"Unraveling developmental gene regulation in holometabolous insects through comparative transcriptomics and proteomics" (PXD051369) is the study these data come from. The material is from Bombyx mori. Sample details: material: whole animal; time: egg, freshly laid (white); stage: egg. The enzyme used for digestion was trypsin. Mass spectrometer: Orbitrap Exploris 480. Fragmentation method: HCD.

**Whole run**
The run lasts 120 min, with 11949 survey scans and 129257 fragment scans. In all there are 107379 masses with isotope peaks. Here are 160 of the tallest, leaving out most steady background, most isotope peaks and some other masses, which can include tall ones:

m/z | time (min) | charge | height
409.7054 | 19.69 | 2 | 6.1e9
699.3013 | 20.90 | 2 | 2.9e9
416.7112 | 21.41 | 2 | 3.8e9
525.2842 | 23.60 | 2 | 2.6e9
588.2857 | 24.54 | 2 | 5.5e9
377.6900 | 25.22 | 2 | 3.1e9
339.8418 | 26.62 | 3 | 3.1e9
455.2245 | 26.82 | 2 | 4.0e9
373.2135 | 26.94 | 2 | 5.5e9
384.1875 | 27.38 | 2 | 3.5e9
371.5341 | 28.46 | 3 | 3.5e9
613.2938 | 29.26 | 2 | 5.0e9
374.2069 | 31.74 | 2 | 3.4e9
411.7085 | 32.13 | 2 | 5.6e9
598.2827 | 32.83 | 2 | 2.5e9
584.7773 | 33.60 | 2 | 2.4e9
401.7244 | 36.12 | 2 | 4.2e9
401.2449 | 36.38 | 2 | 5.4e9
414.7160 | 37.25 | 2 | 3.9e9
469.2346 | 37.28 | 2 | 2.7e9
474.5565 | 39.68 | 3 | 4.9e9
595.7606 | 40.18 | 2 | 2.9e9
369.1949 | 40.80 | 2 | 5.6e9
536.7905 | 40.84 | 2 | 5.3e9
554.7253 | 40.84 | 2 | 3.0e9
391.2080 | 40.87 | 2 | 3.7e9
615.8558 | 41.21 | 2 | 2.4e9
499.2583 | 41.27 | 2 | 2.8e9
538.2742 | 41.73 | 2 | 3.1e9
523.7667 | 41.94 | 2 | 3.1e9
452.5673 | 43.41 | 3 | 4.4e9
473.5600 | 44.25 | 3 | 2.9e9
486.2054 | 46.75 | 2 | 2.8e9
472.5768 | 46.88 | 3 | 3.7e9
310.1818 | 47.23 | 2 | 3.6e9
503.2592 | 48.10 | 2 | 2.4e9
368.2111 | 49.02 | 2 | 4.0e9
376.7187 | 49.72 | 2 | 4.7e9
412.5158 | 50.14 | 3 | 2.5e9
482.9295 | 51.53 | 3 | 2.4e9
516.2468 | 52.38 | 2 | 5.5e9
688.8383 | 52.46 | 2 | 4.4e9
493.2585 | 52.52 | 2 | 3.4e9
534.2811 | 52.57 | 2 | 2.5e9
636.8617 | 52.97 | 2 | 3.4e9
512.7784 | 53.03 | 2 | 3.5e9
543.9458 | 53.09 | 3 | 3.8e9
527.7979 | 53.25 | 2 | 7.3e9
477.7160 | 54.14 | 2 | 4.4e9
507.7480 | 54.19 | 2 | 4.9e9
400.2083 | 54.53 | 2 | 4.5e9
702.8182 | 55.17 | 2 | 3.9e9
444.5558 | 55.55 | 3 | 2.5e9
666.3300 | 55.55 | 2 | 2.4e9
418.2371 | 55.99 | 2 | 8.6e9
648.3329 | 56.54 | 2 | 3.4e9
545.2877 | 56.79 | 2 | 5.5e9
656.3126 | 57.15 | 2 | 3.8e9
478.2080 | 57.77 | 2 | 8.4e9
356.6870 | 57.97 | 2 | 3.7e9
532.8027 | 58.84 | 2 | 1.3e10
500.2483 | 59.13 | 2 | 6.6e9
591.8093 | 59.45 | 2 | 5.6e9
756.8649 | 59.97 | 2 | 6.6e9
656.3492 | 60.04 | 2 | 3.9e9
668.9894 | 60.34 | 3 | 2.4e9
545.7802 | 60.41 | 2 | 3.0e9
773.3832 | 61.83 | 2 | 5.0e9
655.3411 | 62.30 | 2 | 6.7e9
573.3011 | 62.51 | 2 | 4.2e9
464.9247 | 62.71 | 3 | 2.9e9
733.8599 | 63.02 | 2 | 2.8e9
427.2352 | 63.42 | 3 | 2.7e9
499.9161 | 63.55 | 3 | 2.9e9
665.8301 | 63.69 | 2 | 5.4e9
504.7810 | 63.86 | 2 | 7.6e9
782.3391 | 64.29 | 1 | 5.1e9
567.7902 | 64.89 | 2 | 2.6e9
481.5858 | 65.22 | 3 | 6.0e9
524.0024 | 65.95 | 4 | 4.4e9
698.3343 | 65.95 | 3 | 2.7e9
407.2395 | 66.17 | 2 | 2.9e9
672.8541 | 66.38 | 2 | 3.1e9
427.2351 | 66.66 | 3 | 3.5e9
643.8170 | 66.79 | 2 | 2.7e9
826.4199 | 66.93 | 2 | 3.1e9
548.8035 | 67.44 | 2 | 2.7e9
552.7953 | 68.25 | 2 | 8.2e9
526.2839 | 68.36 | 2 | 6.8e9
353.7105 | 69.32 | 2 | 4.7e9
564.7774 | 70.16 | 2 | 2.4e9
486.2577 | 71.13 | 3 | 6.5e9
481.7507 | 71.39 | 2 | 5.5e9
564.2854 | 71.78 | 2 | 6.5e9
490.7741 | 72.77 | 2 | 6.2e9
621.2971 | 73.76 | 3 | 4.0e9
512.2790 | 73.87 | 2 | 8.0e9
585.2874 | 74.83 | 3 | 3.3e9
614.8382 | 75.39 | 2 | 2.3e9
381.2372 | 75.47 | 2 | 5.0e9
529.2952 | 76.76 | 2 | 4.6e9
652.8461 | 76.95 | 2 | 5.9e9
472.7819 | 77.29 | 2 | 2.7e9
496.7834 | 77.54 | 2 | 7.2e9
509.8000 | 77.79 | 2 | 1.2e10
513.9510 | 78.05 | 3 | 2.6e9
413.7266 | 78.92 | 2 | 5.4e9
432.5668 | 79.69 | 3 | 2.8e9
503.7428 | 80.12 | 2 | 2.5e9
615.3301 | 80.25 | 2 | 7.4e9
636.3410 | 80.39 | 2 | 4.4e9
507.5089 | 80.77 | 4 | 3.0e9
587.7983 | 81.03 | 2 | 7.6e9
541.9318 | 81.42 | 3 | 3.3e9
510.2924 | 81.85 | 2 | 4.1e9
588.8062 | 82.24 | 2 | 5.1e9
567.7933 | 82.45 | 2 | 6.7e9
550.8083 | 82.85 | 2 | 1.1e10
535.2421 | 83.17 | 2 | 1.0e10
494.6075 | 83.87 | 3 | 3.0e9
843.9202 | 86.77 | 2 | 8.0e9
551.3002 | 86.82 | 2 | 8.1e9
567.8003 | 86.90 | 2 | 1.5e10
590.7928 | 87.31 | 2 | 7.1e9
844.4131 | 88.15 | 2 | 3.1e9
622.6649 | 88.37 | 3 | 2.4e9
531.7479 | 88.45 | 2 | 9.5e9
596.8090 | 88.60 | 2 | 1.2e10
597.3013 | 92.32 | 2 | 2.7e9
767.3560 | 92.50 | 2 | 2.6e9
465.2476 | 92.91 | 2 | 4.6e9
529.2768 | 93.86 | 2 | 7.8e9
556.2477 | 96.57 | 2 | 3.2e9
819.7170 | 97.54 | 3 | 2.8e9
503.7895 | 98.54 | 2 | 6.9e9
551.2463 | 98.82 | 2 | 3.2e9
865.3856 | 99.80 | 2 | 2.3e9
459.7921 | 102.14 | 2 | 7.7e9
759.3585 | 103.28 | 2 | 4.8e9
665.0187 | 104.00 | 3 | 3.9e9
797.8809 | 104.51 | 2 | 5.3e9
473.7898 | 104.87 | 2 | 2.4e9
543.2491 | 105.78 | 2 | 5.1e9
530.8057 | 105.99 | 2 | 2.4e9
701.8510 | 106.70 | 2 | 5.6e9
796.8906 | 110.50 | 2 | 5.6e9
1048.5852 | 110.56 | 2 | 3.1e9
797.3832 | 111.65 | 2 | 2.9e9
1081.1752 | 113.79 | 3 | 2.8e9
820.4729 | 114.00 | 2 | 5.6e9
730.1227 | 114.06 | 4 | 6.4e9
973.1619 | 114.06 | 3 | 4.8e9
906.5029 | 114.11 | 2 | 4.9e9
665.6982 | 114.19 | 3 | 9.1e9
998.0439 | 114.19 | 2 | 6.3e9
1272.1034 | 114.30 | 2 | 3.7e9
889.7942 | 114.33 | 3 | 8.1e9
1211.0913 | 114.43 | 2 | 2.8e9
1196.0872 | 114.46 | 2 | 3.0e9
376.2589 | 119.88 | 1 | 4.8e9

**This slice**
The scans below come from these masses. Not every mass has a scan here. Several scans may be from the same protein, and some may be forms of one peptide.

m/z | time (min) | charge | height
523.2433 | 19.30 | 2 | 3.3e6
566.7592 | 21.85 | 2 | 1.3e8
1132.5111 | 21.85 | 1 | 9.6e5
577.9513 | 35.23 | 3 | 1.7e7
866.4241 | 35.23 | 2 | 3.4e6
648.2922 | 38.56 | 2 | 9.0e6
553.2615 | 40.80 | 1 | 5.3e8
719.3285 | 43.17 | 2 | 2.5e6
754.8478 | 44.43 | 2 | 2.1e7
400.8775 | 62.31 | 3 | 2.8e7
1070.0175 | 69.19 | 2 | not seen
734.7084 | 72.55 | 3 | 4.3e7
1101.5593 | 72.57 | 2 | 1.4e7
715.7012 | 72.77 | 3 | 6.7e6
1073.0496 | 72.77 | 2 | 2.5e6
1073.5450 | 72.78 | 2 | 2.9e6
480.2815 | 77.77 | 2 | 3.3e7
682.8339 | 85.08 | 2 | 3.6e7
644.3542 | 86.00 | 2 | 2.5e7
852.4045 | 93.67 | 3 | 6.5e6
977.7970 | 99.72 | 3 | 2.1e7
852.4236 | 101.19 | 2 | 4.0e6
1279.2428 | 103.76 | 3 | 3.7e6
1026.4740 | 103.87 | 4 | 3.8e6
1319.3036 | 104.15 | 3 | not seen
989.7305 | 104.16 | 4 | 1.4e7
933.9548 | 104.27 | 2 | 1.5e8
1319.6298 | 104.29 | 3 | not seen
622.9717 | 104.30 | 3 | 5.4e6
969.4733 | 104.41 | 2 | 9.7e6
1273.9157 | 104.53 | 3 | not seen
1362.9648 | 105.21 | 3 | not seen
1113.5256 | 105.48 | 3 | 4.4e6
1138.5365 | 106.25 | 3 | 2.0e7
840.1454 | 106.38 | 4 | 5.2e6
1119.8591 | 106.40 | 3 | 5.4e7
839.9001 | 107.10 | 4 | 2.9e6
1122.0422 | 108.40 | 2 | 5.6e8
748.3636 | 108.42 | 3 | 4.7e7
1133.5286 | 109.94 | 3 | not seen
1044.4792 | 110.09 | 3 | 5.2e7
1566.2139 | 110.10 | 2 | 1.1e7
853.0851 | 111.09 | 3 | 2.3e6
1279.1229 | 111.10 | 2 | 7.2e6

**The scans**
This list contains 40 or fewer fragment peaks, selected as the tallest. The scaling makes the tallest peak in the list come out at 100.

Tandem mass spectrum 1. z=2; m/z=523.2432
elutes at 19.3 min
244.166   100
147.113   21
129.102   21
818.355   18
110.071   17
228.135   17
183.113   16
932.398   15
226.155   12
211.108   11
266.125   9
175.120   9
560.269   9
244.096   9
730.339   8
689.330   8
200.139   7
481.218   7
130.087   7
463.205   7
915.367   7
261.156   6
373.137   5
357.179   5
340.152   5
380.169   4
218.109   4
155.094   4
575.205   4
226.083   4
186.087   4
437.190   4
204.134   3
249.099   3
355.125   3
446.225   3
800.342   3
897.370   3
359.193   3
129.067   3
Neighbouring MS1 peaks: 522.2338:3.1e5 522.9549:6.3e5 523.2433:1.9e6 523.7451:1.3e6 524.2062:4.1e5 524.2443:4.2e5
Annotation: y1 at 147.113 | y2 at 244.166 | y3 at 359.193 | y4 at 446.225 | y5 at 560.269 | y7 at 818.355 | y8 at 932.398 | b2 at 228.135 | b3 at 357.179 | y1-H2O at 129.102 | y1-NH3 at 130.087 | y2-H2O at 226.155 | y7-H2O at 800.342 | y8-NH3 at 915.367 | b2-NH3 at 211.108 | b3-NH3 at 340.152 | a2 at 200.139 | internal-NEE-H2O at 355.125 | internal-NEE at 373.137
Top hit: LNEENSDPK
How sure: 99%
Protein: Vitellogenin (VG, Q27309)

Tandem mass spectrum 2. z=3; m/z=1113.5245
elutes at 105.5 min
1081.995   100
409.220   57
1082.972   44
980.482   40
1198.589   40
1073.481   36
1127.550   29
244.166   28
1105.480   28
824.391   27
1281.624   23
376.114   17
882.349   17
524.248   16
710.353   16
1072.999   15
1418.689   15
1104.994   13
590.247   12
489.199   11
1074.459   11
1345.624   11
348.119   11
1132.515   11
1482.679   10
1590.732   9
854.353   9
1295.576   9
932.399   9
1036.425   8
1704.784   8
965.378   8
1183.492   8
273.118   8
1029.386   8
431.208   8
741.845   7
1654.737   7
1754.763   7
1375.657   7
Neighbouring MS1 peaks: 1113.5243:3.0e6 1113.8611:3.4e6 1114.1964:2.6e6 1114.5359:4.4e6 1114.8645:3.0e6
Annotation: y2 at 244.166 | y8 at 932.399 | y10 at 1132.515 | y11 at 1295.576 | b3 at 376.114 | b4 at 489.199 | b5 at 590.247 | y15-NH3 at 1654.737 | a3 at 348.119
Top hit: D(-h2o)DYLTPEGLVDKPELYAAAYSLNEENSDPK
How sure: 20%
Also possible: DD(-h2o)YLTPEGLVDKPELYAAAYSLNEENSDPK, 20%
The fragments leave the site open.
Protein: Vitellogenin (VG, Q27309), if the peptide is right

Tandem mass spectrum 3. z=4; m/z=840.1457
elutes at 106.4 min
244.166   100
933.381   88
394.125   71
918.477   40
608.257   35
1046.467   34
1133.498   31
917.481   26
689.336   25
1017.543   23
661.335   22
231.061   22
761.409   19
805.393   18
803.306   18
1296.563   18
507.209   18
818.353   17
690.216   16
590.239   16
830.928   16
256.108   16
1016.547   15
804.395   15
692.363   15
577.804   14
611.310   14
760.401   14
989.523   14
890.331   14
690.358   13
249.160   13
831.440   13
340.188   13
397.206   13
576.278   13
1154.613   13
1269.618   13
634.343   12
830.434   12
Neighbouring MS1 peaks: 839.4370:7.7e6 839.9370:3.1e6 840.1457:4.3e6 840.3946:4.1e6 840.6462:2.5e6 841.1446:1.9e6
Annotation: y2 at 244.166 | y7 at 818.353 | y8 at 933.381 | y9 at 1046.467 | y10 at 1133.498 | y11 at 1296.563 | b2 at 231.061 | b3 at 394.125 | b4 at 507.209 | b5 at 608.257 | internal-PEL at 340.188 | internal-PEGL at 397.206
Top hit: DDYLTPEGLVDKPELYAAAYSLN(deam)EENSDPK
How sure: 85%
Protein: Vitellogenin (VG, Q27309)

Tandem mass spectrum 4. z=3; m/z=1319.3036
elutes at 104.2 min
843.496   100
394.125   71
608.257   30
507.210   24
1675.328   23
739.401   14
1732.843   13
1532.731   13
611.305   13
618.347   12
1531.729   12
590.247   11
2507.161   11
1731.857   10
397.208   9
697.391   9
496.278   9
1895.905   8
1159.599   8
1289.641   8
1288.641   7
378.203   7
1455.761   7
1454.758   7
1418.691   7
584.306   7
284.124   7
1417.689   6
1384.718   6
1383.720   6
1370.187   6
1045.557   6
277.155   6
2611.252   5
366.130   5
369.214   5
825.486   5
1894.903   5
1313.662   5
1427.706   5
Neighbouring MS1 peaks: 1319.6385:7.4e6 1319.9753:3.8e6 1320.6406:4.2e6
Against scan 3, the neutral mass is about 598.34 Da heavier. The peaks in common include that scan's b3, b4 and b5. Moved by the same mass: scan 3's y8 to 1531.729 (y13 here), y10 to 1731.857 (y15 here), y11 to 1894.903 (y16 here).
Annotation: y5 at 618.347 | y7 at 843.496 | y9 at 1045.557 | y10 at 1159.599 | y11 at 1288.641 | y12 at 1417.689 | y13 at 1531.729 | y15 at 1731.857 | y16 at 1894.903 | b3 at 394.125 | b4 at 507.210 | b5 at 608.257 | y7-H2O at 825.486 | y25-NH3^2+ at 1418.691 | b5-H2O at 590.247 | a3 at 366.130 | internal-YL at 277.155 | internal-PEG at 284.124 | internal-YLT at 378.203 | internal-PEGL at 397.208 | internal-PEGLV at 496.278 | internal-PKTQE at 584.306 | internal-PEGLVD at 611.305 | internal-PKTQEL at 697.391 | y11 M+1 at 1289.641 | y13 M+1 at 1532.731 | y16 M+1 at 1895.905
Top hit: DDYLTPEGLVDKPELYAAAYSLNEENSDPKTQELK
How sure: 90%
Protein: Vitellogenin (VG, Q27309)

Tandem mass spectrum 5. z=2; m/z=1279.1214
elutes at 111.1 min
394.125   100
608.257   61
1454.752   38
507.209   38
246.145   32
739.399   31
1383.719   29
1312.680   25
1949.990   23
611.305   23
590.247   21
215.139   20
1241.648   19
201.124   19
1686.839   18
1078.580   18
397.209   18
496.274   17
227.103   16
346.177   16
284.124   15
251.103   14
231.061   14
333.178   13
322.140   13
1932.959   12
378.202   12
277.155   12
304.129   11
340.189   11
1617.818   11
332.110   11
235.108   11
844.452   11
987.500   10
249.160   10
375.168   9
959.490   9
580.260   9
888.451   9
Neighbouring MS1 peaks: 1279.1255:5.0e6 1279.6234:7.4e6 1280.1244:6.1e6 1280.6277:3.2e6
Against scan 4, the neutral mass is about 1398.66 Da lighter. Shared peaks include scan 4's b3, b4 and b5.
Annotation: y2 at 246.145 | y3 at 333.178 | y18 at 1949.990 | b2 at 231.061 | b3 at 394.125 | b4 at 507.209 | b5 at 608.257 | y18-NH3 at 1932.959 | b5-H2O at 590.247 | a5 at 580.260 | internal-PEG at 284.124 | internal-AYS-H2O at 304.129 | internal-AYS at 322.140 | internal-PEL at 340.189 | internal-YLT at 378.202 | internal-PEGL at 397.209 | internal-PEGLV at 496.274 | internal-PEGLVD at 611.305
Top hit: DDYLTPEGLVDKPELYAAAYSLN
How sure: 90%
Protein: Vitellogenin (VG, Q27309)

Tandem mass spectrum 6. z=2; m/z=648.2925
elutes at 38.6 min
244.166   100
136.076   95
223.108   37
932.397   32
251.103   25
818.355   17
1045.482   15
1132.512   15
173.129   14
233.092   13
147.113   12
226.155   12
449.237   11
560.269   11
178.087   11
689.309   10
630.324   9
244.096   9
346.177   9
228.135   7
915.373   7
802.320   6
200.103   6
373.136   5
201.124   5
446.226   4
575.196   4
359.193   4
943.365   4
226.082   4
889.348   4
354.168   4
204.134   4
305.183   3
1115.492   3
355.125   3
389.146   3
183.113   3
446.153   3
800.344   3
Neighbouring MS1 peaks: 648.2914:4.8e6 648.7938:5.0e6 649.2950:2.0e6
Compared with scan 1, this peptide measures about 250.10 Da heavier. Recurring here: scan 1's y1, y2, y3, y4, y5, y7 and y8.
Annotation: y1 at 147.113 | y2 at 244.166 | y3 at 359.193 | y4 at 446.226 | y5 at 560.269 | y6 at 689.309 | y7 at 818.355 | y8 at 932.397 | y9 at 1045.482 | y10 at 1132.512 | b2 at 251.103 | y2-H2O at 226.155 | y7-H2O at 800.344 | y8-NH3 at 915.373 | y10-NH3 at 1115.492 | b2-H2O at 233.092 | b3-H2O at 346.177 | a2 at 223.108 | internal-SL-CO at 173.129 | internal-SL-H2O at 183.113 | internal-SL at 201.124 | internal-LN at 228.135 | internal-NEE-H2O at 355.125 | internal-NEE at 373.136 | internal-ENSD at 446.153 | immonium Y at 136.076
Top hit: YSLNEENSDPK
How sure: 99%
Protein: Vitellogenin (VG, Q27309)

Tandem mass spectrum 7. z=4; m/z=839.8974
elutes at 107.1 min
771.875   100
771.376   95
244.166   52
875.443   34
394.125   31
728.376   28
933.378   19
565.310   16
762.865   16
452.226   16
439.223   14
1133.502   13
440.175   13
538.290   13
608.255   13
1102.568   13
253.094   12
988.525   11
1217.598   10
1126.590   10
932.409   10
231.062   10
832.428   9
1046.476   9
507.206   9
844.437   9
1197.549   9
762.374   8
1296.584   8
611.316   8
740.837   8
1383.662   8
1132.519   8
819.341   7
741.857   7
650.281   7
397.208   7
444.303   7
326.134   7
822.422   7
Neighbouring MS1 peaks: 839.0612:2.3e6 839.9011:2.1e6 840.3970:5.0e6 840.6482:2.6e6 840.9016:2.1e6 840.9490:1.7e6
Compared with scan 3, the neutral mass is about 0.99 Da lighter. The peaks in common include that scan's b2, b3, b4, b5 and y2. Moved by the same mass: that scan's y8 to 932.409, y10 to 1132.519.
Annotation: y2 at 244.166 | y8 at 932.409 | y10 at 1132.519 | b2 at 231.062 | b3 at 394.125 | b4 at 507.206 | b5 at 608.255
Top hit: DDYLTPEGLVDKPELYAAAYSLNEENSDPK
How sure: 60%
Protein: Vitellogenin (VG, Q27309), if the peptide is right

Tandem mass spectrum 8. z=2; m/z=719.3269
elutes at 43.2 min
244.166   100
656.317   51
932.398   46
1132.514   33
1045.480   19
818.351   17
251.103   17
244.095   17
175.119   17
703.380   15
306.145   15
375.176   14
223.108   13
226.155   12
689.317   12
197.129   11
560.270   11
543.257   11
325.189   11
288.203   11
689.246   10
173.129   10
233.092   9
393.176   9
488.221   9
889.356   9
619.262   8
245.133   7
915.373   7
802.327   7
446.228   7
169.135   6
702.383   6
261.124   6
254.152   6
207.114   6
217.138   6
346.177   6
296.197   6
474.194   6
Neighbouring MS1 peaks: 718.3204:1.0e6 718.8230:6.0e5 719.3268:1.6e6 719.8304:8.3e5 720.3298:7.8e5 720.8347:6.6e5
Against scan 6, this peptide measures about 142.07 Da heavier. The peaks in common include scan 6's y2, y4, y5, y6, y7, y8, y9 and y10. Moved by the same mass: scan 6's b2 to 393.176 (b4 here).
Annotation: y2 at 244.166 | y4 at 446.228 | y5 at 560.270 | y6 at 689.317 | y7 at 818.351 | y8 at 932.398 | y9 at 1045.480 | y10 at 1132.514 | b3 at 306.145 | b4 at 393.176 | y2-H2O at 226.155 | y8-NH3 at 915.373 | internal-YS-CO at 223.108 | internal-YS-H2O at 233.092 | internal-NE at 244.095 | internal-YS at 251.103
Top hit: AAYSLNEENSDPK
How sure: 99%
Protein: Vitellogenin (VG, Q27309)

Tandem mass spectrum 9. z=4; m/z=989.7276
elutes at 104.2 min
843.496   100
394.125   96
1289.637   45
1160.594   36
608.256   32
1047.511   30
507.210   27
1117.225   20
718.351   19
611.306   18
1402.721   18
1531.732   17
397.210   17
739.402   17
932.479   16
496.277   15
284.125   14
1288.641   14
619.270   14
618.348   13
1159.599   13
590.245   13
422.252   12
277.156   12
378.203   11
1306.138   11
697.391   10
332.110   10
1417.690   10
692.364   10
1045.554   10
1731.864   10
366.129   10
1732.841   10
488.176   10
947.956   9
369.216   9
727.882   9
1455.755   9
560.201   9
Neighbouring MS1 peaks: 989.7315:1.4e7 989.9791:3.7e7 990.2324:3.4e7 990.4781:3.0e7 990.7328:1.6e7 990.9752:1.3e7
The same neutral mass as scan 4, in a different charge state and at about the same time. Shared peaks include scan 4's b5, y5, y7, y9, y10, y11, y12 and y13.
Annotation: y5 at 618.348 | y7 at 843.496 | y7^2+ at 422.252 | y9 at 1045.554 | y10 at 1159.599 | y11 at 1288.641 | y12 at 1417.690 | y13 at 1531.732 | y16^2+ at 947.956 | b3 at 394.125 | b4 at 507.210 | b5 at 608.256 | b5-H2O at 590.245 | a3 at 366.129 | internal-YL at 277.156 | internal-PEG at 284.125 | internal-YLT at 378.203 | internal-PEGL at 397.210 | internal-PEGLV at 496.277 | internal-PEGLVD at 611.306 | internal-PKTQEL at 697.391
Top hit: DDYLTPEGLVDKPELYAAAYSLNEENSDPKTQELK
How sure: 90%
Protein: Vitellogenin (VG, Q27309)

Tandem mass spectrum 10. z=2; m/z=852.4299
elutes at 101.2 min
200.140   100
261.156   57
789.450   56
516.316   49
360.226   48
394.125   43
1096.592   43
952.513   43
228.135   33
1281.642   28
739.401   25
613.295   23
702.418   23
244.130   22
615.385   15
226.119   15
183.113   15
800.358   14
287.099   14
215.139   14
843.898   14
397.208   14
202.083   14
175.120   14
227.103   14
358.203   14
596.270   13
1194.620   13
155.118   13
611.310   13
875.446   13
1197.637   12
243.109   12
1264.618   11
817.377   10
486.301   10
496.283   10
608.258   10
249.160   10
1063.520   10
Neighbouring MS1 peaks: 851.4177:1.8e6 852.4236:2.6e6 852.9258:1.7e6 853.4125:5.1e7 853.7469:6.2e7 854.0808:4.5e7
Against scan 5, this peptide measures about 853.38 Da lighter. Shared peaks include scan 5's b3 and b5. Shifted by that mass: that scan's y18 to 1096.592 (y10 here).
Annotation: y10 at 1096.592 | y11 at 1197.637 | b3 at 394.125 | b5 at 608.258
Top hit: DDYLTPEGLVDKPEL
How sure: 85%
Protein: Vitellogenin (VG, Q27309)

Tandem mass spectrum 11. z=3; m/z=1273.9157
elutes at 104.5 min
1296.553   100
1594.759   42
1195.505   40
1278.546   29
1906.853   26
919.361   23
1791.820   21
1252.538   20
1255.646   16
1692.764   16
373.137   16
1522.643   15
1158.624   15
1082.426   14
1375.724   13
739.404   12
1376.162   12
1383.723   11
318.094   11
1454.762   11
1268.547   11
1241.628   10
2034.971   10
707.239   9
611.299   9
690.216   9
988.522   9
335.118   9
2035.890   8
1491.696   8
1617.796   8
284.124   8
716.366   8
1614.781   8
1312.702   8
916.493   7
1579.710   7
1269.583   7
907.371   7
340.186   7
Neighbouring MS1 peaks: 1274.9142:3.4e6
Annotation: y3 at 335.118 | y6 at 707.239 | y8 at 907.371 | b8 at 919.361 | b9 at 1082.426 | b10 at 1195.505 | b11 at 1296.553 | b13 at 1522.643 | b15 at 1692.764 | b16 at 1791.820 | b17 at 1906.853 | b18 at 2034.971 | y3-NH3 at 318.094 | y6-NH3 at 690.216 | b11-H2O at 1278.546 | b27-H2O^2+ at 1491.696 | internal-PEG at 284.124 | internal-PEL at 340.186 | internal-NEE at 373.137
Top hit: MSGEQRDDYLTPEGLVDKPELYAAAYSLNEENSD
How sure: 90%
Protein: Vitellogenin (VG, Q27309)

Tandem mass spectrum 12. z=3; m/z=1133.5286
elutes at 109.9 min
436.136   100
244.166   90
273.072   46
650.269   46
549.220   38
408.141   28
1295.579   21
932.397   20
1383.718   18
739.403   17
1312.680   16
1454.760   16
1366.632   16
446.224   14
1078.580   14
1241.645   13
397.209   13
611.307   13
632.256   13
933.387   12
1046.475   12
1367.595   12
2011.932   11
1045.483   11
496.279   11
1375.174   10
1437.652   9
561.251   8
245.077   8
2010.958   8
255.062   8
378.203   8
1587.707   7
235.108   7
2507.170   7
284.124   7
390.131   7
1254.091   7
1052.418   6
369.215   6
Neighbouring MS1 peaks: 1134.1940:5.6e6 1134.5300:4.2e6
Annotation: y2 at 244.166 | y4 at 446.224 | y8 at 932.397 | y9 at 1045.483 | y11 at 1295.579 | y13 at 1437.652 | y25^2+ at 1375.174 | b2 at 273.072 | b3 at 436.136 | b4 at 549.220 | b5 at 650.269 | b8 at 933.387 | b9 at 1046.475 | b2-H2O at 255.062 | b5-H2O at 632.256 | a2 at 245.077 | a3 at 408.141 | internal-YA at 235.108 | internal-PEG at 284.124 | internal-YLT at 378.203 | internal-PEGL at 397.209 | internal-PEGLV at 496.279 | internal-PEGLVD at 611.307
Top hit: (ac)-DDYLTPEGLVDKPELYAAAYSLNEENSDPK
How sure: 40%
Protein: Vitellogenin (VG, Q27309), if the peptide is right

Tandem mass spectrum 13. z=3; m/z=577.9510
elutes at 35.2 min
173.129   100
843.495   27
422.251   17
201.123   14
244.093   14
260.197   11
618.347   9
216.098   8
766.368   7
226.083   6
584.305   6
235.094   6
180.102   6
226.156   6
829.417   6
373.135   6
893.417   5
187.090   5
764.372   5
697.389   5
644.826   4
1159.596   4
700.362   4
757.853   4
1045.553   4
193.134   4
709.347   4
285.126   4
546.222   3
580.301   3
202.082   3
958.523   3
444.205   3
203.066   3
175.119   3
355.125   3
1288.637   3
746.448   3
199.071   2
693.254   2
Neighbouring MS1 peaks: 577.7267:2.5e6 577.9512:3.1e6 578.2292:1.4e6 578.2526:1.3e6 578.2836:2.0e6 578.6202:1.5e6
Compared with scan 9, the neutral mass is about 2224.05 Da lighter. The peaks in common include scan 9's y5, y7, y7^2+, y9, y10 and y11.
Annotation: y2 at 260.197 | y5 at 618.347 | y6 at 746.448 | y7 at 843.495 | y7^2+ at 422.251 | y8 at 958.523 | y9 at 1045.553 | y10 at 1159.596 | y10^2+ at 580.301 | y11 at 1288.637 | y11^2+ at 644.826 | y12^2+ at 709.347 | y13^2+ at 766.368 | b2 at 201.123 | b4 at 444.205 | y13-NH3^2+ at 757.853 | a2 at 173.129 | internal-NS at 202.082 | internal-SD at 203.066 | internal-NE-CO at 216.098 | internal-NE-H2O at 226.083 | internal-PK at 226.156 | internal-NE at 244.093 | internal-NEE-H2O at 355.125 | internal-NEE at 373.135 | internal-PKTQE at 584.305 | internal-PKTQEL at 697.389
Top hit: SLNEENSDPKTQELK
How sure: 99%
Protein: Vitellogenin (VG, Q27309)

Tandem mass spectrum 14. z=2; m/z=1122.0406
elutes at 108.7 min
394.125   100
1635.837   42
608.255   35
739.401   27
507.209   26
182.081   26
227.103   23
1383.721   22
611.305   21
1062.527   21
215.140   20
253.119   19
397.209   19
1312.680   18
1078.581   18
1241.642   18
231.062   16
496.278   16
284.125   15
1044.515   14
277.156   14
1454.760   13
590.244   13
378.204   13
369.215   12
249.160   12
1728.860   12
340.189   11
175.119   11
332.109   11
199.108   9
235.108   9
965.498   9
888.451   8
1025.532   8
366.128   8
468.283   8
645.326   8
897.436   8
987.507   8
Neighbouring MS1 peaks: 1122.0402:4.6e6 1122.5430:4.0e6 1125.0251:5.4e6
Compared with scan 5, the neutral mass is about 314.16 Da lighter. The peaks in common include scan 5's b2, b3, b4 and b5. Shifted by that mass: that scan's y18 to 1635.837 (y15 here).
Annotation: y1 at 182.081 | y2 at 253.119 | y8 at 897.436 | y9 at 1025.532 | y15 at 1635.837 | b2 at 231.062 | b3 at 394.125 | b4 at 507.209 | b5 at 608.255 | y2-H2O at 235.108 | b5-H2O at 590.244 | a3 at 366.128 | internal-TP at 199.108 | internal-LT at 215.140 | internal-PE at 227.103 | internal-YL-CO at 249.160 | internal-YL at 277.156 | internal-PEG at 284.125 | internal-PEL at 340.189 | internal-YLT at 378.204 | internal-PEGL at 397.209 | internal-KPEL at 468.283 | internal-PEGLV at 496.278 | internal-PEGLVD at 611.305 | internal-PELYAA at 645.326
Top hit: DDYLTPEGLVDKPELYAAAY
How sure: 90%
Protein: Vitellogenin (VG, Q27309)

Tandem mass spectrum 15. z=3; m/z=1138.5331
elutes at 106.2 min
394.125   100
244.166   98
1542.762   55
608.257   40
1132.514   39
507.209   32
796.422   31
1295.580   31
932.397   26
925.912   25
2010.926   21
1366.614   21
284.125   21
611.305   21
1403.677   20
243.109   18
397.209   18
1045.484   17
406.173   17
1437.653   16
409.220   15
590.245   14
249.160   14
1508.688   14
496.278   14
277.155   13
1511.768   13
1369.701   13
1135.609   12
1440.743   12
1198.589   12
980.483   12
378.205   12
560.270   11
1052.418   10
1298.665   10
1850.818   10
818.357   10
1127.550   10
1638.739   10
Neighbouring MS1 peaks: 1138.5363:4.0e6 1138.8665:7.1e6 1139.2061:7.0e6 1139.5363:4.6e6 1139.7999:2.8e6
Annotation: none
Top hit: no peptide assigned

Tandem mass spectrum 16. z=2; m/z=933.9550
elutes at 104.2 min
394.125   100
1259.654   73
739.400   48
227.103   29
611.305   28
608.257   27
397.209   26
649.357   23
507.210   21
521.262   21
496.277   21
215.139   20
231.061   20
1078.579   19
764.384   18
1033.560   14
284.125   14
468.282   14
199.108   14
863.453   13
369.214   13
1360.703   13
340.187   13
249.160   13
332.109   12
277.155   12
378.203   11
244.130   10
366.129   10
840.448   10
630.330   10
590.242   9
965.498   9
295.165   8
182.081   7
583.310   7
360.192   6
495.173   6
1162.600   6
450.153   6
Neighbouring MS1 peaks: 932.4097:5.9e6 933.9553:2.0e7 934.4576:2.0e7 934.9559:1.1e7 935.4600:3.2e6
Compared with scan 10, the neutral mass is about 163.05 Da heavier. Recurring here: that scan's b3 and b5. Shifted by that mass: scan 10's y10 to 1259.654 (y11 here), y11 to 1360.703 (y12 here).
Annotation: y1 at 182.081 | y2 at 295.165 | y4 at 521.262 | y5 at 649.357 | y6 at 764.384 | y7 at 863.453 | y9 at 1033.560 | y10 at 1162.600 | y11 at 1259.654 | y11^2+ at 630.330 | y12 at 1360.703 | b2 at 231.061 | b3 at 394.125 | b4 at 507.210 | b5 at 608.257 | y2-H2O at 277.155 | b5-H2O at 590.242 | a3 at 366.129 | internal-TP at 199.108 | internal-LT at 215.139 | internal-PE at 227.103 | internal-DK at 244.130 | internal-PEG at 284.125 | internal-PEL at 340.187 | internal-YLT-H2O at 360.192 | internal-YLT at 378.203 | internal-PEGL at 397.209 | internal-KPEL at 468.282 | internal-PEGLV at 496.277 | internal-PEGLVD at 611.305
Top hit: DDYLTPEGLVDKPELY
How sure: 99%
Protein: Vitellogenin (VG, Q27309)

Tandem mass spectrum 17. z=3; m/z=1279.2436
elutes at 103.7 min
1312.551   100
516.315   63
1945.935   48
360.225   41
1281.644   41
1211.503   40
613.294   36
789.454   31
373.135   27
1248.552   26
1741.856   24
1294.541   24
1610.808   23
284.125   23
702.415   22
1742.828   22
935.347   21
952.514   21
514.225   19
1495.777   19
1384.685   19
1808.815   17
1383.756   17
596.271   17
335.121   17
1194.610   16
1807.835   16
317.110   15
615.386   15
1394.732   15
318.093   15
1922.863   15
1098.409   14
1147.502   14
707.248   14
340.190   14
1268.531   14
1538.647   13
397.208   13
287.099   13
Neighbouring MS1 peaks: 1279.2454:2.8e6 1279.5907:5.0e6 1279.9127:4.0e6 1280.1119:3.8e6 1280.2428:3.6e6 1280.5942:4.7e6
Against scan 11, this peptide measures about 15.98 Da heavier. Recurring here: that scan's y3 and y6. Moved by the same mass: scan 11's b8 to 935.347, b9 to 1098.409, b10 to 1211.503, b11 to 1312.551, b13 to 1538.647.
Annotation: y3 at 335.121 | y6 at 707.248 | b8 at 935.347 | b9 at 1098.409 | b10 at 1211.503 | b11 at 1312.551 | b13 at 1538.647 | b16 at 1807.835 | b17 at 1922.863 | y3-H2O at 317.110 | y3-NH3 at 318.093 | b10-CH4SO at 1147.502 | b11-CH4SO at 1248.552 | b11-H2O at 1294.541 | internal-PEG at 284.125 | internal-PEL at 340.190 | internal-NEE at 373.135 | internal-PEGL at 397.208
Top hit: M(ox)SGEQRDDYLTPEGLVDKPELYAAAYSLNEENSD
How sure: 90%
Protein: Vitellogenin (VG, Q27309)

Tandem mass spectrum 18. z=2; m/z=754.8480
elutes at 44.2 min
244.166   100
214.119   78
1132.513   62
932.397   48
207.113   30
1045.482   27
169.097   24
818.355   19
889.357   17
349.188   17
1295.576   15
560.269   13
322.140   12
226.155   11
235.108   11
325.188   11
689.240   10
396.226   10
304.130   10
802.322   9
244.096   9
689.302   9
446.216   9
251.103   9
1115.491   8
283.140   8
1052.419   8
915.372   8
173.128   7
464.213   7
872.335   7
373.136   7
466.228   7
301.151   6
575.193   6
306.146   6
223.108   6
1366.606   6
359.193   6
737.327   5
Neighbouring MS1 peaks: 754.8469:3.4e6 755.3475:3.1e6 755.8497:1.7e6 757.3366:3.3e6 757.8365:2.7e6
Compared with scan 8, the neutral mass is about 71.04 Da heavier. The peaks in common include that scan's y2, y5, y7, y8, y9 and y10. Moved by the same mass: scan 8's b4 to 464.213 (b5 here).
Annotation: y2 at 244.166 | y3 at 359.193 | y5 at 560.269 | y7 at 818.355 | y8 at 932.397 | y9 at 1045.482 | y10 at 1132.513 | y11 at 1295.576 | y12 at 1366.606 | b3 at 214.119 | b5 at 464.213 | y2-H2O at 226.155 | y8-NH3 at 915.372 | y10-NH3 at 1115.491 | internal-AY-CO at 207.113 | internal-YS-CO at 223.108 | internal-AY at 235.108 | internal-YS at 251.103 | internal-AYS-H2O at 304.130 | internal-AAY at 306.146 | internal-AYS at 322.140 | internal-NEE at 373.136
Top hit: AAAYSLNEENSDPK
How sure: 99%
Protein: Vitellogenin (VG, Q27309)

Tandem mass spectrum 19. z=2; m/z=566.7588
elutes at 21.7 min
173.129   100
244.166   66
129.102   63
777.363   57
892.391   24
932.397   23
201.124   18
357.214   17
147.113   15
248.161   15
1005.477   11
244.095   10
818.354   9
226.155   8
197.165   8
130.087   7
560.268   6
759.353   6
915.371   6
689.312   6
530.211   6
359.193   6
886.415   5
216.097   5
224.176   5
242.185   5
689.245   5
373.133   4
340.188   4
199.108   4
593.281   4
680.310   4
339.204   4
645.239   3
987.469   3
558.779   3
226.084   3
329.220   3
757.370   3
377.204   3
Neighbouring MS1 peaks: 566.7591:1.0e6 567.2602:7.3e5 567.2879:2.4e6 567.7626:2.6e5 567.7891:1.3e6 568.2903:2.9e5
Against scan 1, this peptide measures about 87.03 Da heavier. Recurring here: that scan's y1, y2, y3, y5, y7 and y8.
Annotation: y1 at 147.113 | y2 at 244.166 | y3 at 359.193 | y5 at 560.268 | y6 at 689.312 | y7 at 818.354 | y8 at 932.397 | b2 at 201.124 | y1-H2O at 129.102 | y1-NH3 at 130.087 | y2-H2O at 226.155 | y8-NH3 at 915.371 | a2 at 173.129 | internal-NE-CO at 216.097 | internal-NE-H2O at 226.084 | internal-NE at 244.095 | internal-NEE at 373.133
Top hit: SLNEENSDPK
How sure: 99%
Protein: Vitellogenin (VG, Q27309)

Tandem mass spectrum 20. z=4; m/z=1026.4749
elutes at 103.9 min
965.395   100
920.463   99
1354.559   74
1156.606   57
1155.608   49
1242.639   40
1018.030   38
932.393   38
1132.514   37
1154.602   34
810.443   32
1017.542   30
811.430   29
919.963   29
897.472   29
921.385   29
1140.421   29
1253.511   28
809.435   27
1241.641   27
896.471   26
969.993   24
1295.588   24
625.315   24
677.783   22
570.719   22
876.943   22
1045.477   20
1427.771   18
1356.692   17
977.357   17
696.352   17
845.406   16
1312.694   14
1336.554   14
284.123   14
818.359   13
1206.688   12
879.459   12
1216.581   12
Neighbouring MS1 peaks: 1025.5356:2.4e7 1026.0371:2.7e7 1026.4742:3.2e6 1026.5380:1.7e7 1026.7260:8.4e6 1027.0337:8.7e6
Annotation: none
Top hit: unassigned

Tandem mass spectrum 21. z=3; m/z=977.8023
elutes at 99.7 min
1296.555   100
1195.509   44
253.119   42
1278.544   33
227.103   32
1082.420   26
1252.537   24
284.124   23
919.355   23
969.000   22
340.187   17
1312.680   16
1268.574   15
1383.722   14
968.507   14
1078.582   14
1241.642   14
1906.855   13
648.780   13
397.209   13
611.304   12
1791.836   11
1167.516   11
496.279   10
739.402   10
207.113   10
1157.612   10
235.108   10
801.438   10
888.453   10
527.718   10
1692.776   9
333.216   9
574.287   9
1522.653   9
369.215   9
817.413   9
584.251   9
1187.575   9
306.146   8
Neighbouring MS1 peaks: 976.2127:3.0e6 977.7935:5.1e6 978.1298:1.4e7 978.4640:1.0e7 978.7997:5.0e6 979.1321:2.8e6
Compared with scan 14, this peptide measures about 688.32 Da heavier. Recurring here: that scan's y2. Shifted by that mass: that scan's b3 to 1082.420 (b9 here), b4 to 1195.509 (b10 here), b5 to 1296.555 (b11 here).
Annotation: y2 at 253.119 | b8 at 919.355 | b9 at 1082.420 | b10 at 1195.509 | b11 at 1296.555 | b11^2+ at 648.780 | b13 at 1522.653 | b15 at 1692.776 | b16 at 1791.836 | b17 at 1906.855 | b21^2+ at 1187.575 | y2-H2O at 235.108 | y3-H2O at 306.146 | y11-H2O^2+ at 611.304 | b11-H2O at 1278.544 | a10 at 1167.516 | internal-PE at 227.103 | internal-PEG at 284.124 | internal-PEL at 340.187 | internal-PEGL at 397.209 | internal-PEGLV at 496.279 | internal-PELYA at 574.287
Top hit: MSGEQRDDYLTPEGLVDKPELYAAAY
How sure: 90%
Protein: Vitellogenin (VG, Q27309)

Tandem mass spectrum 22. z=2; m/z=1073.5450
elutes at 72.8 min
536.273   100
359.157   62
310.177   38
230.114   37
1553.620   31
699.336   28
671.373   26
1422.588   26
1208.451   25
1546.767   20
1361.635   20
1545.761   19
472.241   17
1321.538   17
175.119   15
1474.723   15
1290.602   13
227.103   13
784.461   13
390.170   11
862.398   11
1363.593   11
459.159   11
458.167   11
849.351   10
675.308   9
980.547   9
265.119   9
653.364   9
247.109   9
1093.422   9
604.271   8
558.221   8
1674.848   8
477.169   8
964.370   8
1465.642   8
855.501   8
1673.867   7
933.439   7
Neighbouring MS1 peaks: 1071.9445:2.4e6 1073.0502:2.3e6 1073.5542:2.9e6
Annotation: y2 at 310.177 | y4 at 536.273 | y5 at 699.336 | y6 at 862.398 | y7 at 933.439 | y10 at 1290.602 | y11 at 1361.635 | y12 at 1474.723 | y13 at 1545.761 | y14 at 1673.867 | b2 at 230.114 | b3 at 359.157 | b4 at 472.241 | b6 at 671.373 | b7 at 784.461 | b8 at 855.501 | b6-H2O at 653.364 | internal-PE at 227.103 | internal-YPE at 390.170 | y13 M+1 at 1546.767
Top hit: TQELKALATQQAYYPEYK selected as M+1
How sure: 99%
Protein: Vitellogenin (VG, Q27309)

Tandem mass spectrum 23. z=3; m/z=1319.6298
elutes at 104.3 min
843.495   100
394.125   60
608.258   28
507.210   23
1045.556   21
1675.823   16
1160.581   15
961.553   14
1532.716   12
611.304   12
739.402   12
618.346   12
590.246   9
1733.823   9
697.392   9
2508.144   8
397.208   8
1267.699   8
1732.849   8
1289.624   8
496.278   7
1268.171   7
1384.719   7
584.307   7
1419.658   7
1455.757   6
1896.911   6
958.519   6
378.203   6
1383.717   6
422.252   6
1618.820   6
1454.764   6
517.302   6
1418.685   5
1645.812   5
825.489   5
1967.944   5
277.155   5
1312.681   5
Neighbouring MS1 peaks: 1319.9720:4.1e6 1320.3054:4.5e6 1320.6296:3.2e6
Against scan 4, this peptide measures about 0.98 Da heavier. The peaks in common include that scan's b3, b4, b5, y5, y7 and y9. Moved by the same mass: scan 4's y10 to 1160.581, y11 to 1289.624, y13 to 1532.716.
Annotation: y4 at 517.302 | y5 at 618.346 | y7 at 843.495 | y7^2+ at 422.252 | y8 at 958.519 | y9 at 1045.556 | y10 at 1160.581 | y11 at 1289.624 | y13 at 1532.716 | y14 at 1645.812 | b3 at 394.125 | b4 at 507.210 | b5 at 608.258 | y7-H2O at 825.489 | b5-H2O at 590.246 | b34-H2O^2+ at 1896.911 | internal-YL at 277.155 | internal-YLT at 378.203 | internal-PEGL at 397.208 | internal-PEGLV at 496.278 | internal-PKTQE at 584.307 | internal-PEGLVD at 611.304 | internal-PKTQEL at 697.392
Top hit: DDYLTPEGLVDKPELYAAAYSLNEEN(deam)SDPKTQELK
How sure: 90%
Protein: Vitellogenin (VG, Q27309)

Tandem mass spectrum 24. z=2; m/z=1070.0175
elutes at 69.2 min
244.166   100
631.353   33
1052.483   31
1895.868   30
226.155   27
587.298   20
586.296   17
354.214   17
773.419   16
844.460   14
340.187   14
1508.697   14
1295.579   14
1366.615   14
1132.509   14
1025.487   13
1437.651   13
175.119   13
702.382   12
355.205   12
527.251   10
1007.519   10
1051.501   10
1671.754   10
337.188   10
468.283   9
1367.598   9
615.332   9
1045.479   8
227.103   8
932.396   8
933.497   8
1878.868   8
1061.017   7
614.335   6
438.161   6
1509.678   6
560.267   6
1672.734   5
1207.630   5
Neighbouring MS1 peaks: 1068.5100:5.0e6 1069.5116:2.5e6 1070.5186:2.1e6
Relative to scan 18, this peptide measures about 630.34 Da heavier. Recurring here: scan 18's y2, y5, y8, y9, y10, y11 and y12. Shifted by that mass: that scan's b3 to 844.460 (b8 here).
Annotation: y2 at 244.166 | y5 at 560.267 | y8 at 932.396 | y9 at 1045.479 | y10 at 1132.509 | y11 at 1295.579 | y12 at 1366.615 | y13 at 1437.651 | y14 at 1508.697 | y15 at 1671.754 | b2 at 226.155 | b4 at 468.283 | b5 at 631.353 | b6 at 702.382 | b7 at 773.419 | b8 at 844.460 | b9 at 1007.519 | b11 at 1207.630 | b17 at 1895.868 | b3-H2O at 337.188 | parent-H2O^2+ at 1061.017 | internal-PE at 227.103 | internal-PEL at 340.187
Top hit: KPELYAAAYSLNEENSDPK
How sure: 99%
Protein: Vitellogenin (VG, Q27309)

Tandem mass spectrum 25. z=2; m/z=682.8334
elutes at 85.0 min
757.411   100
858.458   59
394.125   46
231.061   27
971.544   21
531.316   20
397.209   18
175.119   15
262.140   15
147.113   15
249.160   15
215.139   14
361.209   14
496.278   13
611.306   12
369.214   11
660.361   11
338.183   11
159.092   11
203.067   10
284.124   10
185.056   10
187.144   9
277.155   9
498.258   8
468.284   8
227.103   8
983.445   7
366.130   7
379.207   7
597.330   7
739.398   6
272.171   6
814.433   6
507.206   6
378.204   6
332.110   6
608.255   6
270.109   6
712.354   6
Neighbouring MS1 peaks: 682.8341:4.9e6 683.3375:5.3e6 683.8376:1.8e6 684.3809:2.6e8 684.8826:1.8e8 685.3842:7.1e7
Compared with scan 10, this peptide measures about 339.19 Da lighter. Recurring here: scan 10's b3 and b5. Shifted by that mass: scan 10's y10 to 757.411 (y7 here), y11 to 858.458 (y8 here).
Annotation: y1 at 147.113 | y2 at 262.140 | y3 at 361.209 | y5 at 531.316 | y6 at 660.361 | y7 at 757.411 | y7^2+ at 379.207 | y8 at 858.458 | y9 at 971.544 | b2 at 231.061 | b3 at 394.125 | b4 at 507.206 | b5 at 608.255 | y7-H2O at 739.398 | a2 at 203.067 | a3 at 366.130 | internal-LT-CO at 187.144 | internal-LT at 215.139 | internal-PE at 227.103 | internal-YL-CO at 249.160 | internal-YL at 277.155 | internal-PEG at 284.124 | internal-YLT at 378.204 | internal-PEGL at 397.209 | internal-PEGLV at 496.278 | internal-PEGLVD at 611.306
Top hit: DDYLTPEGLVDK
How sure: 99%
Protein: Vitellogenin (VG, Q27309)

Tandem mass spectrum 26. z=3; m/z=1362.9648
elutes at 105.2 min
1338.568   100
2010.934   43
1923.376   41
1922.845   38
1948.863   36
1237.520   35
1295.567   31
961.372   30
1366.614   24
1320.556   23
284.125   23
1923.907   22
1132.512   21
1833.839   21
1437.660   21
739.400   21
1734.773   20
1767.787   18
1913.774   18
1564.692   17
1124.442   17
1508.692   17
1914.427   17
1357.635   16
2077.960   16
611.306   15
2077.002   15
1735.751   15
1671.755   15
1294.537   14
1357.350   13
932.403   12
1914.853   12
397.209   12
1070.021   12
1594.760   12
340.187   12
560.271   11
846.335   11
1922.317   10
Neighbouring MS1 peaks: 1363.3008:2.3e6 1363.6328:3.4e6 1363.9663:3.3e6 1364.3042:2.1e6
Annotation: none
Top hit: unidentified

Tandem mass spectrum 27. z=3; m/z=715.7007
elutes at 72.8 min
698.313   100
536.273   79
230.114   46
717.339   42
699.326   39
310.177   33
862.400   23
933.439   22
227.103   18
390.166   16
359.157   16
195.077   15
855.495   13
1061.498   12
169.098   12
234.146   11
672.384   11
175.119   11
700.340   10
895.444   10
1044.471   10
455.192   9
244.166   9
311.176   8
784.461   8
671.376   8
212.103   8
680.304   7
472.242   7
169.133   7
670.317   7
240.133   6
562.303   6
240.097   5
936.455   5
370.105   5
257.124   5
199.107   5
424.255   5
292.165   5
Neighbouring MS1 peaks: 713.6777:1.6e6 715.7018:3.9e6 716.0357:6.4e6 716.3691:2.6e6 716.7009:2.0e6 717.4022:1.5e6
Annotation: y2 at 310.177 | y4 at 536.273 | y6 at 862.400 | y7 at 933.439 | y8 at 1061.498 | b2 at 230.114 | b3 at 359.157 | b4 at 472.242 | b6 at 671.376 | b7 at 784.461 | b8 at 855.495 | y2-H2O at 292.165 | y8-NH3 at 1044.471 | b2-H2O at 212.103 | internal-PE-CO at 199.107 | internal-PE at 227.103 | internal-QQ at 257.124 | internal-YPE at 390.166
Top hit: TQELKALATQQAYYPEYK
How sure: 99%
Protein: Vitellogenin (VG, Q27309)

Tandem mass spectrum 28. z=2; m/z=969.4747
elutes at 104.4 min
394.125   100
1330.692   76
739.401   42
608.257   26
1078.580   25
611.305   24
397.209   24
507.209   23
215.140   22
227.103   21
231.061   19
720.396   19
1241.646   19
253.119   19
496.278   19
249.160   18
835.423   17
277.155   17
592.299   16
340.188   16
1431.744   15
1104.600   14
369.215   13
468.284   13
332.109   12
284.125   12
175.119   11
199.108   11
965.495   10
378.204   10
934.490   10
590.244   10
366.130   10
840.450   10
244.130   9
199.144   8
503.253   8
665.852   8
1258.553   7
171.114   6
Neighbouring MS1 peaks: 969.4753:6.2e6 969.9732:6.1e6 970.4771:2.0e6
Relative to scan 16, this peptide measures about 71.04 Da heavier. Recurring here: scan 16's b2, b3, b4 and b5. Moved by the same mass: scan 16's y1 to 253.119 (y2 here), y4 to 592.299 (y5 here), y5 to 720.396 (y6 here), y6 to 835.423 (y7 here), y7 to 934.490 (y8 here).
Annotation: y2 at 253.119 | y5 at 592.299 | y6 at 720.396 | y7 at 835.423 | y8 at 934.490 | y10 at 1104.600 | y12 at 1330.692 | y12^2+ at 665.852 | y13 at 1431.744 | b2 at 231.061 | b3 at 394.125 | b4 at 507.209 | b5 at 608.257 | b5-H2O at 590.244 | a3 at 366.130 | internal-GL at 171.114 | internal-TP at 199.108 | internal-LT at 215.140 | internal-PE at 227.103 | internal-DK at 244.130 | internal-YL-CO at 249.160 | internal-YL at 277.155 | internal-PEG at 284.125 | internal-PEL at 340.188 | internal-YLT at 378.204 | internal-PEGL at 397.209 | internal-KPEL at 468.284 | internal-PEGLV at 496.278 | internal-PELY at 503.253 | internal-PEGLVD at 611.305
Top hit: DDYLTPEGLVDKPELYA
How sure: 99%
Protein: Vitellogenin (VG, Q27309)

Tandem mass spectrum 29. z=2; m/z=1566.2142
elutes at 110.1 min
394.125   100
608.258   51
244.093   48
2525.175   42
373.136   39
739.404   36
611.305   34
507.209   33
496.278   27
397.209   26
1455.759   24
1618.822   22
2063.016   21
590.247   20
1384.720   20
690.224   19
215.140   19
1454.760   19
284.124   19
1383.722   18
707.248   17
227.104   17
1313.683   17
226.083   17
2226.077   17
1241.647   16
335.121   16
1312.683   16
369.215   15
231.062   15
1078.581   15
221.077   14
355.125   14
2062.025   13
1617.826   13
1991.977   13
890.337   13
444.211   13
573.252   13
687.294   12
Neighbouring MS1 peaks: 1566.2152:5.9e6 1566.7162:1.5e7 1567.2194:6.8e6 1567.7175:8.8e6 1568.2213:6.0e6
Compared with scan 5, this peptide measures about 574.19 Da heavier. Shared peaks include that scan's b2, b3, b4 and b5.
Annotation: y2 at 221.077 | y3 at 335.121 | y6 at 707.248 | b2 at 231.062 | b3 at 394.125 | b4 at 507.209 | b5 at 608.258 | y6-NH3 at 690.224 | y8-NH3 at 890.337 | b5-H2O at 590.247 | b6-H2O at 687.294 | internal-PEG at 284.124 | internal-NEE-H2O at 355.125 | internal-NEE at 373.136 | internal-PEGL at 397.209 | internal-SLNE at 444.211 | internal-PEGLV at 496.278 | internal-PEGLVD at 611.305
Top hit: DDYLTPEGLVDKPELYAAAYSLNEENSD
How sure: 90%
Protein: Vitellogenin (VG, Q27309)

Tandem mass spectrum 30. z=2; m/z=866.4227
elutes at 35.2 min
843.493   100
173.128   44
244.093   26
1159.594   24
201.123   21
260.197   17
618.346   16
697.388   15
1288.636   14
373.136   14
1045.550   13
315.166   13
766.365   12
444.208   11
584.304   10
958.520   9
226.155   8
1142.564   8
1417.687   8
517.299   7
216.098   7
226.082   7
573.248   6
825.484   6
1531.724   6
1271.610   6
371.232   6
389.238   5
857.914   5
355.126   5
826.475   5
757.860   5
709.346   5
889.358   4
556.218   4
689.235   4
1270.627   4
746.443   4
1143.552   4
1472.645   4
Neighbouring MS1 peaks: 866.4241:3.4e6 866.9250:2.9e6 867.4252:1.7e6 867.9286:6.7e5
The same neutral mass as scan 13, in a different charge state and at about the same time. The peaks in common include scan 13's y6, y7, y8, y9, y10, y11, y12^2+ and y13^2+.
Annotation: y2 at 260.197 | y3 at 389.238 | y4 at 517.299 | y5 at 618.346 | y6 at 746.443 | y7 at 843.493 | y8 at 958.520 | y9 at 1045.550 | y10 at 1159.594 | y11 at 1288.636 | y12 at 1417.687 | y12^2+ at 709.346 | y13 at 1531.724 | y13^2+ at 766.365 | b2 at 201.123 | b3 at 315.166 | b4 at 444.208 | b5 at 573.248 | b8 at 889.358 | b13 at 1472.645 | y3-H2O at 371.232 | y7-H2O at 825.484 | y7-NH3 at 826.475 | y10-NH3 at 1142.564 | y11-H2O at 1270.627 | y11-NH3 at 1271.610 | a2 at 173.128 | parent-NH3^2+ at 857.914 | internal-NE-CO at 216.098 | internal-NE-H2O at 226.082 | internal-PK at 226.155 | internal-NE at 244.093 | internal-NEE-H2O at 355.126 | internal-NEE at 373.136 | internal-PKTQE at 584.304 | internal-PKTQEL at 697.388
Top hit: SLNEENSDPKTQELK
How sure: 99%
Protein: Vitellogenin (VG, Q27309)

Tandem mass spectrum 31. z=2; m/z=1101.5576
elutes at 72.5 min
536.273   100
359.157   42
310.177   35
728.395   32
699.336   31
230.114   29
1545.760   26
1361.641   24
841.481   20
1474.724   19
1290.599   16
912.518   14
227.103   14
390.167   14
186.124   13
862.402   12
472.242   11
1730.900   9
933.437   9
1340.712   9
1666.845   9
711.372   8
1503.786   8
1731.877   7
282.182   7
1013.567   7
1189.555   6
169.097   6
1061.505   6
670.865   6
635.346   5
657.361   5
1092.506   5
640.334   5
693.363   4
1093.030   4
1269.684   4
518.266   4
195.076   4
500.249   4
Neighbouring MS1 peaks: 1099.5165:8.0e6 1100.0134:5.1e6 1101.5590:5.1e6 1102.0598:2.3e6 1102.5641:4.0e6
Against scan 27, this peptide measures about 57.02 Da heavier. Shared peaks include that scan's b2, b3, b4, y2, y4, y6, y7 and y8. Shifted by that mass: that scan's b6 to 728.395, b7 to 841.481, b8 to 912.518.
Annotation: y2 at 310.177 | y4 at 536.273 | y5 at 699.336 | y6 at 862.402 | y7 at 933.437 | y8 at 1061.505 | y9 at 1189.555 | y10 at 1290.599 | y11 at 1361.641 | y12 at 1474.724 | y13 at 1545.760 | b2 at 230.114 | b3 at 359.157 | b4 at 472.242 | b5 at 657.361 | b6 at 728.395 | b7 at 841.481 | b8 at 912.518 | b9 at 1013.567 | b11 at 1269.684 | b11^2+ at 635.346 | b12 at 1340.712 | b12^2+ at 670.865 | b13 at 1503.786 | b14 at 1666.845 | y4-H2O at 518.266 | b5-NH3 at 640.334 | b6-NH3 at 711.372 | internal-PE at 227.103 | internal-YPE at 390.167
Top hit: TQELK(cam)ALATQQAYYPEYK
How sure: 90%
Protein: Vitellogenin (VG, Q27309)

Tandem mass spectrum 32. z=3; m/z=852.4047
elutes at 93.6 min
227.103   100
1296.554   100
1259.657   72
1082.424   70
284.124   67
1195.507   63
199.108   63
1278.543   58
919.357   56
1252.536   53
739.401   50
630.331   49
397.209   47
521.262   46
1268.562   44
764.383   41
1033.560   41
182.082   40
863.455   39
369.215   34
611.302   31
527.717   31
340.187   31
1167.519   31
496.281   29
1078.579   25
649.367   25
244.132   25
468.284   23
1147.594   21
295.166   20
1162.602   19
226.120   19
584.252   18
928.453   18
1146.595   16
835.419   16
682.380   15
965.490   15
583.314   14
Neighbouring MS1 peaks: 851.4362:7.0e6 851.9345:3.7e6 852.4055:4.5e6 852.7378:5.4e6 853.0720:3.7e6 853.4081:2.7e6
Compared with scan 21, the neutral mass is about 376.19 Da lighter. Recurring here: that scan's b8, b9, b10 and b11.
Annotation: y1 at 182.082 | y2 at 295.166 | y4 at 521.262 | y6 at 764.383 | y7 at 863.455 | y9 at 1033.560 | y10 at 1162.602 | y11 at 1259.657 | y11^2+ at 630.331 | b8 at 919.357 | b9 at 1082.424 | b10 at 1195.507 | b11 at 1296.554 | b11-H2O at 1278.543 | a10 at 1167.519 | a11 at 1268.562 | internal-TP at 199.108 | internal-PE at 227.103 | internal-DK at 244.132 | internal-PEG at 284.124 | internal-PEL at 340.187 | internal-PEGL at 397.209 | internal-KPEL at 468.284 | internal-PEGLV at 496.281 | internal-PEGLVD at 611.302
Top hit: MSGEQRDDYLTPEGLVDKPELY
How sure: 99%
Protein: Vitellogenin (VG, Q27309)

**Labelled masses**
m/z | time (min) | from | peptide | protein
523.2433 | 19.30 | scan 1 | LNEENSDPK | VG
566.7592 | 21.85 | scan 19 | SLNEENSDPK | VG
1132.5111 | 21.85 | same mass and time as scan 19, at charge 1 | SLNEENSDPK | VG
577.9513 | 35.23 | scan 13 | SLNEENSDPKTQELK | VG
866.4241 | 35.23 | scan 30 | SLNEENSDPKTQELK | VG
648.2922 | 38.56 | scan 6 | YSLNEENSDPK | VG
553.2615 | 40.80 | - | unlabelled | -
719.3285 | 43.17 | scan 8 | AAYSLNEENSDPK | VG
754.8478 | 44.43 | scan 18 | AAAYSLNEENSDPK | VG
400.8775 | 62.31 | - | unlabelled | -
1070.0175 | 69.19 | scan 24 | KPELYAAAYSLNEENSDPK | VG
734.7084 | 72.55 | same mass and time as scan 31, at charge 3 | TQELK(cam)ALATQQAYYPEYK | VG
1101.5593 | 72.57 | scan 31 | TQELK(cam)ALATQQAYYPEYK | VG
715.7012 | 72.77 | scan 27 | TQELKALATQQAYYPEYK | VG
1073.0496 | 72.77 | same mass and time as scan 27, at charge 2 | TQELKALATQQAYYPEYK | VG
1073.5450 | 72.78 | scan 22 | TQELKALATQQAYYPEYK selected as M+1 | VG
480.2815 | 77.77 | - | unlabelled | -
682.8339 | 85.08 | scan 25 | DDYLTPEGLVDK | VG
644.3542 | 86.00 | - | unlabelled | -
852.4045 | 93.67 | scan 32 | MSGEQRDDYLTPEGLVDKPELY | VG
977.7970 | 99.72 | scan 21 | MSGEQRDDYLTPEGLVDKPELYAAAY | VG
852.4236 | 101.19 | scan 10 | DDYLTPEGLVDKPEL | VG
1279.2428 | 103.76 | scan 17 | M(ox)SGEQRDDYLTPEGLVDKPELYAAAYSLNEENSD | VG
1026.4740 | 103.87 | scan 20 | unlabelled | -
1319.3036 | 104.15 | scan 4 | DDYLTPEGLVDKPELYAAAYSLNEENSDPKTQELK | VG
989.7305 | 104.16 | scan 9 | DDYLTPEGLVDKPELYAAAYSLNEENSDPKTQELK | VG
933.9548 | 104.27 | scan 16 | DDYLTPEGLVDKPELY | VG
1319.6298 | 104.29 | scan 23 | DDYLTPEGLVDKPELYAAAYSLNEEN(deam)SDPKTQELK | VG
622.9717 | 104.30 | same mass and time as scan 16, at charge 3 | DDYLTPEGLVDKPELY | VG
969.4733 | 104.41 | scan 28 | DDYLTPEGLVDKPELYA | VG
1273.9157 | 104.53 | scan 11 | MSGEQRDDYLTPEGLVDKPELYAAAYSLNEENSD | VG
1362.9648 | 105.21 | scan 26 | unlabelled | -
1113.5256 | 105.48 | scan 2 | D(-h2o)DYLTPEGLVDKPELYAAAYSLNEENSDPK (only a guess) | VG, if the peptide is right
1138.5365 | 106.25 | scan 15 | unlabelled | -
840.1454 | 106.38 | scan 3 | DDYLTPEGLVDKPELYAAAYSLN(deam)EENSDPK | VG
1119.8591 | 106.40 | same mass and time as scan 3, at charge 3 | DDYLTPEGLVDKPELYAAAYSLN(deam)EENSDPK | VG
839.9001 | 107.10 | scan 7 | DDYLTPEGLVDKPELYAAAYSLNEENSDPK (uncertain) | VG, if the peptide is right
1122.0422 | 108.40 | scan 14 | DDYLTPEGLVDKPELYAAAY | VG
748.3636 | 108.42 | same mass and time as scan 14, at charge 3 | DDYLTPEGLVDKPELYAAAY | VG
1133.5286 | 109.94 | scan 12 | (ac)-DDYLTPEGLVDKPELYAAAYSLNEENSDPK (only a guess) | VG, if the peptide is right
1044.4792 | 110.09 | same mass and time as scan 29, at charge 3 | DDYLTPEGLVDKPELYAAAYSLNEENSD | VG
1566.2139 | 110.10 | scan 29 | DDYLTPEGLVDKPELYAAAYSLNEENSD | VG
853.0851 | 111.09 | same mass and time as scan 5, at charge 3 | DDYLTPEGLVDKPELYAAAYSLN | VG
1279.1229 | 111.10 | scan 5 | DDYLTPEGLVDKPELYAAAYSLN | VG

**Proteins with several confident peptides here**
- Scans 1, 3, 4, 5, 6, 8, 9, 10, 11, 13, 14, 16, 17, 18, 19, 21, 22, 23, 24, 25, 27, 28, 29, 30, 31 and 32: 20 peptides of Vitellogenin (VG, Q27309). These scans cover residues 1605-1658 of its 1782 residues. Scans 2, 7 and 12 may belong here too.